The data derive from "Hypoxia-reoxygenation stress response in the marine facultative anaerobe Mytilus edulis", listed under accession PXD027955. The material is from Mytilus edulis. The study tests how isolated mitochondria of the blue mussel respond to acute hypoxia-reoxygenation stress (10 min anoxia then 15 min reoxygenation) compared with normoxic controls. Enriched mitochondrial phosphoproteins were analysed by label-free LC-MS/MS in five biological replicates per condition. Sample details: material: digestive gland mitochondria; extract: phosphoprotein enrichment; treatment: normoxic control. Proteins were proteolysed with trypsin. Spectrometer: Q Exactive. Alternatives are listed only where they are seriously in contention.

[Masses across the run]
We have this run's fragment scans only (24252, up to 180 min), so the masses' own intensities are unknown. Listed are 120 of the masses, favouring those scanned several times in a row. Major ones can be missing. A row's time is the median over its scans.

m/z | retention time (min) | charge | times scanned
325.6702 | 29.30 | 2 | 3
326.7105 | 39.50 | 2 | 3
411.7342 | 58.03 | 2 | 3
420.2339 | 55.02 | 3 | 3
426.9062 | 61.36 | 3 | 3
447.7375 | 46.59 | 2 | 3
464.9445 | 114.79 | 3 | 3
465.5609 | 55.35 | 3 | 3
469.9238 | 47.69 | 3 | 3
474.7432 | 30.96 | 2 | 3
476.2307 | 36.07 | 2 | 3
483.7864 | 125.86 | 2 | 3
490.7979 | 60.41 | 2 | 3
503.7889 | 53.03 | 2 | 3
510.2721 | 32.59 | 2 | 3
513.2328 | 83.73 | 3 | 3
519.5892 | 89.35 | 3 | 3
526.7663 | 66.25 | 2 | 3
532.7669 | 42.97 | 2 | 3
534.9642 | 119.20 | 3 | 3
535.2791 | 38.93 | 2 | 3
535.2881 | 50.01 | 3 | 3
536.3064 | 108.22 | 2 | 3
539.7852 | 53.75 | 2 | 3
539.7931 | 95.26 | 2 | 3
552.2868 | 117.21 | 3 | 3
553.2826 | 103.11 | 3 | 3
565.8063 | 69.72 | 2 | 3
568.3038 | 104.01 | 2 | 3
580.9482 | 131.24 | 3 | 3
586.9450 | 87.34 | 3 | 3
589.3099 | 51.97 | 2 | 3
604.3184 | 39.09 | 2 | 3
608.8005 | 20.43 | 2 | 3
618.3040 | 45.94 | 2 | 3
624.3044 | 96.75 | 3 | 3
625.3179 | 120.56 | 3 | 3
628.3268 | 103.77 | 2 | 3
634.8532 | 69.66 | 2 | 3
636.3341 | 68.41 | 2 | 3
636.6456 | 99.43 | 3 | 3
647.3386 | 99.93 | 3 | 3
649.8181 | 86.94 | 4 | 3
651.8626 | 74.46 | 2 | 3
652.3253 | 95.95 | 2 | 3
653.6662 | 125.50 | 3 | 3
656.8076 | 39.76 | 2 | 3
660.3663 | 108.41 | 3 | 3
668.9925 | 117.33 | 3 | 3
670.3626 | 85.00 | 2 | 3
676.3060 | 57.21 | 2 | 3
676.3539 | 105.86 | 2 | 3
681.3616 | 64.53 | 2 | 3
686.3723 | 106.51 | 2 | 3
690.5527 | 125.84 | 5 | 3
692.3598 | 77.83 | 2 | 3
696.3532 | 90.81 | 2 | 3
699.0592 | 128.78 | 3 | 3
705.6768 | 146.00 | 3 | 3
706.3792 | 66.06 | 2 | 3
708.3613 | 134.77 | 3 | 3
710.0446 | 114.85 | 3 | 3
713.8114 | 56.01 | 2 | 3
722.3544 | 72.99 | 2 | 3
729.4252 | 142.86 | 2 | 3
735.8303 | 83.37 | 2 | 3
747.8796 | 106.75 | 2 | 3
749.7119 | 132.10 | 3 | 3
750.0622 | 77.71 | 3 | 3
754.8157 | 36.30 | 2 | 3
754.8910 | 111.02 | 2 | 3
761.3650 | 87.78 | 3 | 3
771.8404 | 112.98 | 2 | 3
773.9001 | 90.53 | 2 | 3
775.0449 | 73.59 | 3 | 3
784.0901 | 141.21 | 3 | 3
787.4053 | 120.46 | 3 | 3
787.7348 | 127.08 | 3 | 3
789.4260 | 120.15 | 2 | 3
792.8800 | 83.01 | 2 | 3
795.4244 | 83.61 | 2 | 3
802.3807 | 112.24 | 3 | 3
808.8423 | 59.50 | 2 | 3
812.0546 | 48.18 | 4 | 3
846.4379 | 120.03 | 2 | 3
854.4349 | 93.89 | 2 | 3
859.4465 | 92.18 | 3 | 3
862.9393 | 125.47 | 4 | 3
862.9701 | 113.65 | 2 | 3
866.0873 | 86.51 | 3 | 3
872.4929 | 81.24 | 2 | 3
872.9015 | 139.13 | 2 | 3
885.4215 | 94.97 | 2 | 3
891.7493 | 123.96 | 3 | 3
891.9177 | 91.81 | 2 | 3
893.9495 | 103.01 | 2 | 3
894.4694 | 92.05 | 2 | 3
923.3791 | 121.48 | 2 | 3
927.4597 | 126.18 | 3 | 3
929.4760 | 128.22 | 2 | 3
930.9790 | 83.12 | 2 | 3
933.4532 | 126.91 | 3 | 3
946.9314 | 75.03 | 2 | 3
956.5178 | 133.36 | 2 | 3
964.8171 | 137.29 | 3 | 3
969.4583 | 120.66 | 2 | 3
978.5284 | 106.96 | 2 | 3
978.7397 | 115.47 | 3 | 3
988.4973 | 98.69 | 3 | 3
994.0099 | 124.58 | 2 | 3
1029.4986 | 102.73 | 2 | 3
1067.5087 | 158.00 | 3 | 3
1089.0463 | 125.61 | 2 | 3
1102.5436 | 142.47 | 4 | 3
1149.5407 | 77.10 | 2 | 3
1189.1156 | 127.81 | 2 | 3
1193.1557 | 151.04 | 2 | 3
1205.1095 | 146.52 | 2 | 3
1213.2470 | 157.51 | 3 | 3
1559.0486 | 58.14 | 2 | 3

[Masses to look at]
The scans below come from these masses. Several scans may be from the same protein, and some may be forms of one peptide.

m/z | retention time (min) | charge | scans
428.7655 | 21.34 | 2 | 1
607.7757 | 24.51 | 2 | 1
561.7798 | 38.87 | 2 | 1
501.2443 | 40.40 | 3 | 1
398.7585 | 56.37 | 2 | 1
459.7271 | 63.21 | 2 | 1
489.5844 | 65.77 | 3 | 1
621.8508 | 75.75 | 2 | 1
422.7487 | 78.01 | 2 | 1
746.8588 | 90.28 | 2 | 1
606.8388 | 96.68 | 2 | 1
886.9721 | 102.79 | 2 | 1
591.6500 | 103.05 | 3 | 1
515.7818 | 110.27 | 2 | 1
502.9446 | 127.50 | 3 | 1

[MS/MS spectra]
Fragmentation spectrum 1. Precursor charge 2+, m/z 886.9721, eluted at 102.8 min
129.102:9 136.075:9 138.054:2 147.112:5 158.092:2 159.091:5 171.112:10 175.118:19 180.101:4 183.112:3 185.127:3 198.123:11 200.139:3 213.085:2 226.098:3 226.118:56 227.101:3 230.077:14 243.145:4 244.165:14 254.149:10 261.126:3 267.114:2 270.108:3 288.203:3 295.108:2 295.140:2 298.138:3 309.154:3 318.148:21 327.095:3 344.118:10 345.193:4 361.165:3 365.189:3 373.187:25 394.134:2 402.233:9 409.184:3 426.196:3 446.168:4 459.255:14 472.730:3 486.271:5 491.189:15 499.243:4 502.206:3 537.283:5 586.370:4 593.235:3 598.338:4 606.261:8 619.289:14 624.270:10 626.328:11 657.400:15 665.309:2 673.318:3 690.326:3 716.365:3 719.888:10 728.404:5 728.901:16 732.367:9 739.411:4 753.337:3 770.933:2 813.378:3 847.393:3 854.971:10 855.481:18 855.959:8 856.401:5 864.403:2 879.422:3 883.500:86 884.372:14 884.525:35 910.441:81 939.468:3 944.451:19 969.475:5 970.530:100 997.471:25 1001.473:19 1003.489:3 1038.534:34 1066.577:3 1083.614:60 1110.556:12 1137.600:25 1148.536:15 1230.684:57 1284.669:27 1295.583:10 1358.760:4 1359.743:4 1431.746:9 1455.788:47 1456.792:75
Top hit: LGM[Oxidation]PQFLSPEAQGLLR (prob. 0.99)
Assigned peaks: y1 175.118, y2 288.203, y5 586.370, y6 657.400, y8 883.500, y9 970.530, y10 1083.614, y11 1230.684, y13 1455.788, y13++ 728.404, b2 171.112, b3 318.148, b6 690.326, y1-NH3 158.092, y10-NH3 1066.577, y13-NH3++ 719.888, b3-CH4SO 254.149, b6-CH4SO 626.328, b7-CH4SO 739.411, b9-H2O 969.475, prec-CH4SO++ 854.971, internal PEA 298.138, internal PQF 373.187, internal PEAQ 426.196, internal PQFL 486.271, y13 13C 1456.792

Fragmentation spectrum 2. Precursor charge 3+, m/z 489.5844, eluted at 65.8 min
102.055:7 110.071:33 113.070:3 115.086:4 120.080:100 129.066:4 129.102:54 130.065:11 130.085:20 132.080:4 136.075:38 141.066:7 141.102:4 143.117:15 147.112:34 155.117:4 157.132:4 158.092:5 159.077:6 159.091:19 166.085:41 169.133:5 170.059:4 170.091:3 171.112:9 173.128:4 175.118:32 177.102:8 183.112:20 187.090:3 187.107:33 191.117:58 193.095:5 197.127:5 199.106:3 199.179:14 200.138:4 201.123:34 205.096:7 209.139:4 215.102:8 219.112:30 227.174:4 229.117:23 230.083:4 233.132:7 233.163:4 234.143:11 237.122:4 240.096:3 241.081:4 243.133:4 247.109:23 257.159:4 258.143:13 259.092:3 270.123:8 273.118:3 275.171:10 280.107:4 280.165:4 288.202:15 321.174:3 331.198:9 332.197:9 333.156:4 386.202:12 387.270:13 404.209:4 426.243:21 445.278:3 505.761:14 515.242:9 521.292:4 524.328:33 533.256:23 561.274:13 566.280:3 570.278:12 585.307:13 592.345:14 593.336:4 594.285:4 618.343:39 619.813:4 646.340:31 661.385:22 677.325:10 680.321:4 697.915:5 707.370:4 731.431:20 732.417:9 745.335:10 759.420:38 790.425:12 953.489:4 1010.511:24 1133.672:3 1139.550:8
Top hit: IDVEGYEHHVLR (prob. 0.99)
Assigned peaks: y1 175.118, y2 288.202, y3 387.270, y4 524.328, y5 661.385, y5++ 331.198, y6 790.425, y7 953.489, y8 1010.511, y8++ 505.761, y9 1139.550, y9++ 570.278, y10++ 619.813, y11++ 677.325, b2 229.117, y1-NH3 158.092, y9-H2O++ 561.274, a2 201.123, E immonium 102.055, H immonium 110.071, Y immonium 136.075

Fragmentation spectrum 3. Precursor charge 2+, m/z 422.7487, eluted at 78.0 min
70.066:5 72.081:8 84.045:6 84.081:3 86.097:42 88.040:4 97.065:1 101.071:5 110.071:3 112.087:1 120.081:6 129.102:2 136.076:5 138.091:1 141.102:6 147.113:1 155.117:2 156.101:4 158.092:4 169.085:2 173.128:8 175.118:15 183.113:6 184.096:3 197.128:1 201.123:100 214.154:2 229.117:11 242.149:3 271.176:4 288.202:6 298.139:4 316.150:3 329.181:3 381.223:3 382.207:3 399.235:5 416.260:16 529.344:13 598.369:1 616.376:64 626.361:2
Top hit: DLSIQLR (prob. 0.99)
Assigned peaks: y1 175.118, y2 288.202, y3 416.260, y4 529.344, y5 616.376, b2 229.117, b3 316.150, y1-NH3 158.092, y2-NH3 271.176, y3-NH3 399.235, y5-H2O 598.369, b3-H2O 298.139, a1 88.040, a2 201.123, internal IQ-CO 214.154, internal IQ 242.149, internal SIQ 329.181, Q-NH3 immonium 84.045, L/I immonium 86.097, Q immonium 101.071, R-NH3 immonium 112.087

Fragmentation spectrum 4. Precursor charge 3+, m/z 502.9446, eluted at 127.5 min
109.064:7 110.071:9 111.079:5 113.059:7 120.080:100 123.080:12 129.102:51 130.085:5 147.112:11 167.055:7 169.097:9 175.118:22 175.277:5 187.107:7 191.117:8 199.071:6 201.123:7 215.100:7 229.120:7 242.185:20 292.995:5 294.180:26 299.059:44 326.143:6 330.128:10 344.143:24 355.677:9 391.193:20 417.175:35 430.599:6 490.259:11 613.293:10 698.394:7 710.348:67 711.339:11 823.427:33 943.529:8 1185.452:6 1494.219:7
Top hit: VDDILKLPGFDFK (prob. 0.99)
Assigned peaks: y1 147.112, y2 294.180, y5 613.293, y6 710.348, y6++ 355.677, y7 823.427, b2 215.100, b3 330.128, y1-H2O 129.102, y1-NH3 130.085, y3-H2O 391.193, a2 187.107, internal LK 242.185, internal DDI 344.143, internal PGFD 417.175, F immonium 120.080

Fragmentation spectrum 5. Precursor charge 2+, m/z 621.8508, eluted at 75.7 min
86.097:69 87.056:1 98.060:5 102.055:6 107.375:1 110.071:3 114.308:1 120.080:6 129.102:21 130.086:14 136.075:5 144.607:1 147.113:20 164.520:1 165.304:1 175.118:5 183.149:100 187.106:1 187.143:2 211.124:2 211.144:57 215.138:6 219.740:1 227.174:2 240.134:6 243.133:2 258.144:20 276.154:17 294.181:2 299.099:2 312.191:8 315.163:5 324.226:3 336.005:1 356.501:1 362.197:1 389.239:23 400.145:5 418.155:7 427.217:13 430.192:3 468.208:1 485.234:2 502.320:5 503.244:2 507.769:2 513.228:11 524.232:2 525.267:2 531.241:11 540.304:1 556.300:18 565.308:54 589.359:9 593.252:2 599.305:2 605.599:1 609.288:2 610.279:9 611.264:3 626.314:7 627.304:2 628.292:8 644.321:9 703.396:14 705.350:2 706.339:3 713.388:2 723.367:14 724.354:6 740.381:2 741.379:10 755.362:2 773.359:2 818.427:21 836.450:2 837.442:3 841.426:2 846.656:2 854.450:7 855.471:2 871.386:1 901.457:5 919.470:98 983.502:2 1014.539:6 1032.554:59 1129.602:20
Top hit: IPLTDNSIIEK (prob. 0.99)
Assigned peaks: y1 147.113, y2 276.154, y3 389.239, y4 502.320, y5 589.359, y6 703.396, y7 818.427, y8 919.470, y9 1032.554, y10 1129.602, y10++ 565.308, b2 211.144, b3 324.226, b5 540.304, b7 741.379, b8 854.450, y1-H2O 129.102, y1-NH3 130.086, y2-H2O 258.144, y8-H2O 901.457, y9-H2O 1014.539, y9-H2O++ 507.769, y10-H2O++ 556.300, b7-H2O 723.367, b7-NH3 724.354, b8-H2O 836.450, b8-NH3 837.442, a2 183.149, internal LT-CO 187.143, internal LT 215.138, internal II 227.174, internal IE 243.133, internal PLT-H2O 294.181, internal PLT 312.191, internal NSI 315.163, internal TDNS 418.155, internal PLTD 427.217, internal DNSI 430.192, internal PLTDNS 628.292, L/I immonium 86.097, N immonium 87.056, E immonium 102.055

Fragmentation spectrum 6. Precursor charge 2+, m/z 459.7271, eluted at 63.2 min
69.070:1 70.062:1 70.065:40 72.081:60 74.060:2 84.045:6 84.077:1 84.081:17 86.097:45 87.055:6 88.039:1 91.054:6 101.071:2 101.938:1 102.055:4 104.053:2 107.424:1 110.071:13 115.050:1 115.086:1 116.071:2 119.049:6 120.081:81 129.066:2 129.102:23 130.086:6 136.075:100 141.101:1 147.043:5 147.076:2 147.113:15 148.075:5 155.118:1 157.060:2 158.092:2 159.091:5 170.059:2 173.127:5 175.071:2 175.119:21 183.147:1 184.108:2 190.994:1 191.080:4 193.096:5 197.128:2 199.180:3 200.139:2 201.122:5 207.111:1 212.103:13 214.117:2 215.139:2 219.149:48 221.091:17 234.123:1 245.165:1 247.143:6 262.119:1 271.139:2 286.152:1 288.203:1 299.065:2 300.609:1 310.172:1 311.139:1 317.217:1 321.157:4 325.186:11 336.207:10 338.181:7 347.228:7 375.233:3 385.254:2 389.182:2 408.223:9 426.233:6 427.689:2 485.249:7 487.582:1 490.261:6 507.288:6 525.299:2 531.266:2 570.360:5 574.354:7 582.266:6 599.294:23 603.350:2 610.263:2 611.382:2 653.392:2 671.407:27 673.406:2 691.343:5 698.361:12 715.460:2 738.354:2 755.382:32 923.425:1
Top hit: YGVNFYR (prob. 0.99)
Assigned peaks: y1 175.119, y2 338.181, y3 485.249, y4 599.294, y5 698.361, y6 755.382, b2 221.091, y1-NH3 158.092, y2-NH3 321.157, y4-NH3 582.266, y6-NH3 738.354, a2 193.096, internal VN 214.117, internal NF-CO 234.123, internal NF 262.119, internal GVN 271.139, internal FY 311.139, V immonium 72.081, N immonium 87.055, F immonium 120.081, Y immonium 136.075

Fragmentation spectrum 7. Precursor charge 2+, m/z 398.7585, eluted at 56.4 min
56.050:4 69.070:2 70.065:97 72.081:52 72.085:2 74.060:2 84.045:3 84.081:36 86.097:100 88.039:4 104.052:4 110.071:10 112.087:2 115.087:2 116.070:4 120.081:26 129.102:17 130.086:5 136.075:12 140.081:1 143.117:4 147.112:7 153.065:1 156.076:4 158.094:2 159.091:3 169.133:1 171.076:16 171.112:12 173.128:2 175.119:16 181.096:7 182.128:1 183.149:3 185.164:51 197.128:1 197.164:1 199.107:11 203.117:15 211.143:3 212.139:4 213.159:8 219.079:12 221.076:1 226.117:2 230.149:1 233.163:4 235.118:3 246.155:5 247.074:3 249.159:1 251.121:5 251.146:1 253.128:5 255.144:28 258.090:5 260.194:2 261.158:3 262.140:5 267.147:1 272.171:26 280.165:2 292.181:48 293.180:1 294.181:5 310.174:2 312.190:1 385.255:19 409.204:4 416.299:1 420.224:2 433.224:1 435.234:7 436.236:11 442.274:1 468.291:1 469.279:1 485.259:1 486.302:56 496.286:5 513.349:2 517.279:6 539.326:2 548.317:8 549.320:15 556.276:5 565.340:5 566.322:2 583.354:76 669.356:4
Top hit: VLPTIPR via the M+1 peak (prob. 0.99)
Assigned peaks: y1 175.119, y2 272.171, y3 385.255, y4 486.302, y5 583.354, y5++ 292.181, b2 213.159, y1-NH3 158.094, y2-NH3 255.144, y4-H2O 468.291, y4-NH3 469.279, y5-H2O 565.340, a2 185.164, internal PT-CO 171.112, internal PT-H2O 181.096, internal LP-CO 183.149, internal PT 199.107, internal LP 211.143, internal LPT-H2O 294.181, internal LPT 312.190, P immonium 70.065, V immonium 72.081, T immonium 74.060, L/I immonium 86.097, R-NH3 immonium 112.087

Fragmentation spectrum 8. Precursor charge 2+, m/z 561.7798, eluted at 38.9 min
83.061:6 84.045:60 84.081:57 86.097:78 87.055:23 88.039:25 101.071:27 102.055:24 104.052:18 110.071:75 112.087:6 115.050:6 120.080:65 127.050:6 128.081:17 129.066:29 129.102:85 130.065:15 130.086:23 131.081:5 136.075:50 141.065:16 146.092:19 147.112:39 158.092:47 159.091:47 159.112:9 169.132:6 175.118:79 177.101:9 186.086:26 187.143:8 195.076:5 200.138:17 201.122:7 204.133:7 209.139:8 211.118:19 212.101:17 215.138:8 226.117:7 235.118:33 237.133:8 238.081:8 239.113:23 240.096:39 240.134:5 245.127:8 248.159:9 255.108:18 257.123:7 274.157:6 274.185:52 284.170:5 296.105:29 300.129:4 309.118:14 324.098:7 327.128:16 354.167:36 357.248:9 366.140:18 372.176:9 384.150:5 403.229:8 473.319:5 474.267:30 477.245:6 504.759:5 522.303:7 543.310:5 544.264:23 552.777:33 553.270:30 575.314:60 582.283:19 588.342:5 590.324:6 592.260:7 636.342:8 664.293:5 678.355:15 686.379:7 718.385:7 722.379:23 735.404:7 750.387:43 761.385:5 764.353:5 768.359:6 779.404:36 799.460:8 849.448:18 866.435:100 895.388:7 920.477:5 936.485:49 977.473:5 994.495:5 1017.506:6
Top hit: QQSGFTAEVR (prob. 0.99)
Assigned peaks: y1 175.118, y2 274.185, y3 403.229, y4 474.267, y5 575.314, y6 722.379, y7 779.404, y8 866.435, y9 994.495, b2 257.123, y1-NH3 158.092, y7-H2O 761.385, y9-NH3 977.473, b2-H2O 239.113, b2-NH3 240.096, b3-NH3 327.128, b4-NH3 384.150, a1 101.071, prec-H2O++ 552.777, prec-NH3++ 553.270, E-H2O immonium 84.045, E immonium 102.055, R-NH3 immonium 112.087, F immonium 120.080

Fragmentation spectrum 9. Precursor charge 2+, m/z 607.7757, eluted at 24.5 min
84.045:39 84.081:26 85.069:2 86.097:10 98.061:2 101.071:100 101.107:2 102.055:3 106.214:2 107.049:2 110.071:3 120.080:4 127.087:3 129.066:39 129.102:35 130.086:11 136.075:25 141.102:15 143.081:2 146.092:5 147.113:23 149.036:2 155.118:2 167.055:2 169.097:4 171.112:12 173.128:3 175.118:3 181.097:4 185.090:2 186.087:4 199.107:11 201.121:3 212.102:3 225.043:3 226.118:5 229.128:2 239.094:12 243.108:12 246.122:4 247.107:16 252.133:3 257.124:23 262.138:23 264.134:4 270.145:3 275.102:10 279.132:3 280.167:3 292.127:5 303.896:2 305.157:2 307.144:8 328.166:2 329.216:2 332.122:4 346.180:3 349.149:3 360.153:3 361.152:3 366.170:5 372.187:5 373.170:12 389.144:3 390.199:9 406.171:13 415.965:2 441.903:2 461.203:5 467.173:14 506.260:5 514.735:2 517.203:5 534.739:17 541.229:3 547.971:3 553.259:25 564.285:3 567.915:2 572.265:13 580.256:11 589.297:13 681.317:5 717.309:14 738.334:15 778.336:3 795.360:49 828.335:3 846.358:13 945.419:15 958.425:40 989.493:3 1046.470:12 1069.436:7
Top hit: GAQYGGQYQDK (prob. 0.99)
Assigned peaks: y1 147.113, y2 262.138, y3 390.199, y4 553.259, y5 681.317, y6 738.334, y7 795.360, y8 958.425, b2 129.066, b3 257.124, y1-H2O 129.102, y1-NH3 130.086, y3-H2O 372.187, y3-NH3 373.170, y7-NH3 778.336, y9-H2O++ 534.739, b6-NH3 517.203, a2 101.071, a3 229.128, internal GQ 186.087, internal GGQ 243.108, internal QY-CO 264.134, internal QY 292.127, internal QYG 349.149, internal QYGG 406.171, Q-NH3 immonium 84.045, K-NH3 immonium 84.081, K immonium 101.107, Y immonium 136.075

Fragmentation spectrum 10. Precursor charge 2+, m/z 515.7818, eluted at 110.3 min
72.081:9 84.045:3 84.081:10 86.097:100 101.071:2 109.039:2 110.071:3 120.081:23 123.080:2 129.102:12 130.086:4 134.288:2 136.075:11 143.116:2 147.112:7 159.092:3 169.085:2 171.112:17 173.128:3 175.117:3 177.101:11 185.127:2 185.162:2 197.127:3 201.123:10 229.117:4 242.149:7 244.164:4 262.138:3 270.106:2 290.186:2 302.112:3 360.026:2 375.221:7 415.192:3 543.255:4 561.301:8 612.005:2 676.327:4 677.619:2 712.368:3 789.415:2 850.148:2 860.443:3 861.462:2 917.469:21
Top hit: IGALDWIDK (prob. 0.99)
Assigned peaks: y1 147.112, y2 262.138, y3 375.221, y4 561.301, y5 676.327, y6 789.415, y7 860.443, y8 917.469, b2 171.112, b3 242.149, y1-H2O 129.102, y1-NH3 130.086, a2 143.116, internal AL 185.127, internal LD-CO 201.123, internal LD 229.117, internal DW 302.112, K-NH3 immonium 84.081, L/I immonium 86.097, W immonium 159.092

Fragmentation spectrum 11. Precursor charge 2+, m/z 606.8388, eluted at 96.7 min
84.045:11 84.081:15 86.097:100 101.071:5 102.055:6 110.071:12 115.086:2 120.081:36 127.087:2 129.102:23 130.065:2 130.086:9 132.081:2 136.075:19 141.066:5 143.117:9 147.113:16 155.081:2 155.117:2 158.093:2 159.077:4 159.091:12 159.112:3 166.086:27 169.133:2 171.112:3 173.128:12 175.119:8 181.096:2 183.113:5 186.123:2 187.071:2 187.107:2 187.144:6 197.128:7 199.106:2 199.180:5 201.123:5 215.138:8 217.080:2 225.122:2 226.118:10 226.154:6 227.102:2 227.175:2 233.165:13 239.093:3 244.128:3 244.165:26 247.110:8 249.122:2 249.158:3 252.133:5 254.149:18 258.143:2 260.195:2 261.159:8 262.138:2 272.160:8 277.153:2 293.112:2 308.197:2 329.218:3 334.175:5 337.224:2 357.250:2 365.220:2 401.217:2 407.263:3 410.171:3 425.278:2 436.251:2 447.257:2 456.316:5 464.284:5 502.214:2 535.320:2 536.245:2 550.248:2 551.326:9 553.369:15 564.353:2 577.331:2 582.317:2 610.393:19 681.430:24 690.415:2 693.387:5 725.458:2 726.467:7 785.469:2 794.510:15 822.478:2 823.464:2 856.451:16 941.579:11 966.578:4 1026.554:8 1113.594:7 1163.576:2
Top hit: VM[Oxidation]YLLGYIPK (prob. 0.99)
Assigned peaks: y1 147.113, y2 244.165, y3 357.250, y5 577.331, y6 690.415, y9 1113.594, b2 247.110, b3 410.171, y1-H2O 129.102, y1-NH3 130.086, y2-H2O 226.154, b2-CH4SO 183.113, internal LGY 334.175, internal YLLG 447.257, K-NH3 immonium 84.081, L/I immonium 86.097, Y immonium 136.075
Likely also present: GTIFLAGPPLVK [z=2] - b2 159.077, b3 272.160, y4 456.316, y5 553.369, y6 610.393, y7 681.430, y8 794.510, y9 941.579

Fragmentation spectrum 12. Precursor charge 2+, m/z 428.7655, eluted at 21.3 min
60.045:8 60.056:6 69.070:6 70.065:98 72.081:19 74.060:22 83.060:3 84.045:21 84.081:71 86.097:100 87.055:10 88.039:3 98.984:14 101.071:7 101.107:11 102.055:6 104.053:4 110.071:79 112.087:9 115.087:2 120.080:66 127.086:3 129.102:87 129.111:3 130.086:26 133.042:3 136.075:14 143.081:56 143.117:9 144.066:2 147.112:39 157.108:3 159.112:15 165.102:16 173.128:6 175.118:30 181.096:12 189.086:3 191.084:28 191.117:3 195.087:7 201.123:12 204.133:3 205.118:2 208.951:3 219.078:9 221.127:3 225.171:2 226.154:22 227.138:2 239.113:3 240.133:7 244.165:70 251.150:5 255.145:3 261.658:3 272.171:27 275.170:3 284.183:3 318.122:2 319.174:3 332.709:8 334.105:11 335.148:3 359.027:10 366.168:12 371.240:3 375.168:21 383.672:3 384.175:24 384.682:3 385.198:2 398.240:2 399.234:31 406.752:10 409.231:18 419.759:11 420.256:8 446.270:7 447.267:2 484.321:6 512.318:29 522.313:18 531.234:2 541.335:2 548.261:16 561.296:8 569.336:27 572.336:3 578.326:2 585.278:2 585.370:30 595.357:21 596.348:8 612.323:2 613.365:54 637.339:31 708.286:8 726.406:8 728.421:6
Top hit: RIEITPK (prob. 0.90)
Assigned peaks: y1 147.112, y2 244.165, b3 399.234, b4 512.318, b5 613.365, y1-H2O 129.102, y1-NH3 130.086, y2-H2O 226.154, y2-NH3 227.138, b5-H2O 595.357, a1 129.111, a3 371.240, a4 484.321, a5 585.370, prec-H2O++ 419.759, prec-NH3++ 420.256, P immonium 70.065, T immonium 74.060, E-H2O immonium 84.045, K-NH3 immonium 84.081, L/I immonium 86.097, K immonium 101.107, E immonium 102.055, R-NH3 immonium 112.087
Likely also present: SMDIHPR [z=2] - y1 175.118, b2 219.078, y2 272.171, b3 334.105, y3 409.231, y4 522.313, y5 637.339

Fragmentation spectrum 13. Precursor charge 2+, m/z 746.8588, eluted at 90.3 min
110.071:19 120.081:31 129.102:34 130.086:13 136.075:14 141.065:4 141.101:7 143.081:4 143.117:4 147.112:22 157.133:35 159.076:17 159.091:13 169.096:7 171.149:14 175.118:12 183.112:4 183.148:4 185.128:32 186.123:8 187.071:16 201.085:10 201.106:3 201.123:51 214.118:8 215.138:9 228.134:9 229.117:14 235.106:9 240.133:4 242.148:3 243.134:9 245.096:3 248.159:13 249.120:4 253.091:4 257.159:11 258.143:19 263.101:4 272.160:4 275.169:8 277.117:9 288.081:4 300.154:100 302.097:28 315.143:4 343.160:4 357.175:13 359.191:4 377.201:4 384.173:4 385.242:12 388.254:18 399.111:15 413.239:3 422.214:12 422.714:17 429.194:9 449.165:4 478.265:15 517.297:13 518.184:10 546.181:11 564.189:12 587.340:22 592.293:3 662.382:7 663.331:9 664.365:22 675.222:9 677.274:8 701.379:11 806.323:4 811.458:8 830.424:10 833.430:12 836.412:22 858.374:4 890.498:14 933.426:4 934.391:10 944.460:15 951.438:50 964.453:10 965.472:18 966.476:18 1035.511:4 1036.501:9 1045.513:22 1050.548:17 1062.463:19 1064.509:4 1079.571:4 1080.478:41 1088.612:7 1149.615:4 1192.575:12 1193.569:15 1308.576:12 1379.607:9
Top hit: unidentified

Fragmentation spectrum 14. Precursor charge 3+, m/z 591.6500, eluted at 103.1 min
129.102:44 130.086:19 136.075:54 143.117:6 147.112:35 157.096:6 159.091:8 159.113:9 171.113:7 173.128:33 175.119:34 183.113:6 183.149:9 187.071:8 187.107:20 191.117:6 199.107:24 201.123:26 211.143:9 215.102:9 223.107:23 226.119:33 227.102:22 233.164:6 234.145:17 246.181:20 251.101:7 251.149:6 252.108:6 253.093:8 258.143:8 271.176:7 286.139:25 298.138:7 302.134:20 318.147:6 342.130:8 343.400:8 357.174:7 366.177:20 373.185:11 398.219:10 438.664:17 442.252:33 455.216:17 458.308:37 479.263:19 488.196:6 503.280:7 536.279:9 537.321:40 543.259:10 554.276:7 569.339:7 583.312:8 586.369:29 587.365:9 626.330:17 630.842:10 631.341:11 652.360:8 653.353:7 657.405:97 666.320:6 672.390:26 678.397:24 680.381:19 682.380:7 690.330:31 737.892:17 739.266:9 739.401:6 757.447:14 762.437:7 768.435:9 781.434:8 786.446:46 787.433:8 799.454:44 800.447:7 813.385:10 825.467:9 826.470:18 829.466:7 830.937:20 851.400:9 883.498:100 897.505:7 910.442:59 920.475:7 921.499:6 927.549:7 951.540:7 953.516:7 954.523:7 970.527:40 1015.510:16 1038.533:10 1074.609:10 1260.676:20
Same neutral mass as scan 1, at another charge and at about the same time. The peaks in common include that scan's b2, b3, b6, y1, y5, y6, y8 and y9.
Top hit: LGM[Oxidation]PQFLSPEAQGLLR (prob. 0.99)
Assigned peaks: y1 175.119, y4 458.308, y5 586.369, y6 657.405, y7 786.446, y8 883.498, y8++ 442.252, y9 970.527, b2 171.113, b3 318.147, b5 543.259, b6 690.330, y2-NH3 271.176, y5-NH3 569.339, y7-H2O 768.435, b5-CH4SO 479.263, b6-CH4SO 626.330, a2 143.117, internal PEA 298.138, internal PQF 373.185
Likely also present: NDNFFVKPFESQFR [z=3] - y5 666.320, y6 813.385, y7 910.442, y8 1038.533

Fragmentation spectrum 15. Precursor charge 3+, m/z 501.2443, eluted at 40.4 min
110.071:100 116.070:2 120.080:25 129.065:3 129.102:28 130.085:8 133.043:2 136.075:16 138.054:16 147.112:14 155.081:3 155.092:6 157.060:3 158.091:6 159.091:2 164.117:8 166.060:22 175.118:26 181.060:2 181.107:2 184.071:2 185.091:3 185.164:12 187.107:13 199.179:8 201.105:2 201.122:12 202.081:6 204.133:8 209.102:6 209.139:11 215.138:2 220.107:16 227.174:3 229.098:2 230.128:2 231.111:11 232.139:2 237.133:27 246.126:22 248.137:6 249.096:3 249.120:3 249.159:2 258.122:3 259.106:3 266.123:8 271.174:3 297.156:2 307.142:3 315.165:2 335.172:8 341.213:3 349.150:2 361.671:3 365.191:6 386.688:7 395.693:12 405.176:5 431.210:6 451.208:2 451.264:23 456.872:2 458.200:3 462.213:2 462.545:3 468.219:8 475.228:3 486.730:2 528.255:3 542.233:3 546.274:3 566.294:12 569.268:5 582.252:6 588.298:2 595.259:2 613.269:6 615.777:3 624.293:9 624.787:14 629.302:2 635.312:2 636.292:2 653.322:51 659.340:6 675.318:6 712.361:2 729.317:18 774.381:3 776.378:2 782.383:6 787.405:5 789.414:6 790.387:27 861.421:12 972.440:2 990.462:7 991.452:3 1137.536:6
Top hit: VHQFEAHSDYIR (prob. 0.99)
Assigned peaks: y1 175.118, y3 451.264, y4 566.294, y5 653.322, y6 790.387, y6++ 395.693, y7 861.421, y7++ 431.210, y8 990.462, y9 1137.536, y9++ 569.268, y11+++ 468.219, b2 237.133, b3 365.191, y1-NH3 158.091, y2-NH3 271.174, y5-H2O 635.312, y5-NH3 636.292, y6-H2O++ 386.688, y8-H2O 972.440, y8-H2O++ 486.730, y10-H2O++ 624.293, y10-NH3++ 624.787, a2 209.139, internal AH-CO 181.107, internal AH 209.102, internal HQ 266.123, internal QFE 405.176, internal HQFE 542.233, H immonium 110.071, F immonium 120.080, Y immonium 136.075

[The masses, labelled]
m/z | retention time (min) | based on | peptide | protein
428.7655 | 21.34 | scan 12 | RIEITPK | Coatomer subunit beta' (A0A8S3QQF2)
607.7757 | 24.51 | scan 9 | GAQYGGQYQDK | Methyltransferase FkbM domain-containing protein (A0A8S3TIX9)
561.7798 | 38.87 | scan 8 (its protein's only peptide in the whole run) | QQSGFTAEVR | Vigilin (A0A8S3T7P4) (rests on one peptide)
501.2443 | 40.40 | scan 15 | VHQFEAHSDYIR | Coatomer subunit beta' (A0A8S3QQF2)
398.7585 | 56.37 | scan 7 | VLPTIPR via the M+1 peak | Coatomer subunit beta' (A0A8S3QQF2)
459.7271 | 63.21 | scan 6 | YGVNFYR | Methyltransferase FkbM domain-containing protein (A0A8S3TIX9)
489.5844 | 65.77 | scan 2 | IDVEGYEHHVLR | Methyltransferase FkbM domain-containing protein (A0A8S3TIX9)
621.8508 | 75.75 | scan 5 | IPLTDNSIIEK | Large ribosomal subunit protein uL30 (A0A8S3TYC4)
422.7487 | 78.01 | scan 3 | DLSIQLR | Uncharacterized protein (A0A8S3RGU2)
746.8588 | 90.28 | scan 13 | unassigned | -
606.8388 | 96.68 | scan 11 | VM[Oxidation]YLLGYIPK | Coatomer subunit beta' (A0A8S3QQF2)
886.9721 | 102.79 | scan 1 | LGM[Oxidation]PQFLSPEAQGLLR | non-specific serine/threonine protein kinase (A0A8S3RZG8)
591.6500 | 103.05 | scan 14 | LGM[Oxidation]PQFLSPEAQGLLR | non-specific serine/threonine protein kinase (A0A8S3RZG8)
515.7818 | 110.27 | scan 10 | IGALDWIDK | Uncharacterized protein (A0A8S3RGU2)
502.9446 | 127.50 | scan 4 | VDDILKLPGFDFK | Methyltransferase FkbM domain-containing protein (A0A8S3TIX9)

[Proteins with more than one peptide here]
- Scans 2, 4, 6 and 9: 4 peptides of Methyltransferase FkbM domain-containing protein (MEDL_46342, A0A8S3TIX9). These scans cover residues 574-584, 590-602, 908-919 and 1095-1101 of its 1669 residues.
- Scans 3 and 10: 2 peptides of Uncharacterized protein (MEDL_22038, A0A8S3RGU2). These scans cover residues 87-93 and 219-227 of its 473 residues.
- Scans 7, 11, 12 and 15: 4 peptides of Coatomer subunit beta' (MEDL_13517, A0A8S3QQF2). These scans cover residues 92-103, 421-427, 523-532 and 572-578 of its 916 residues.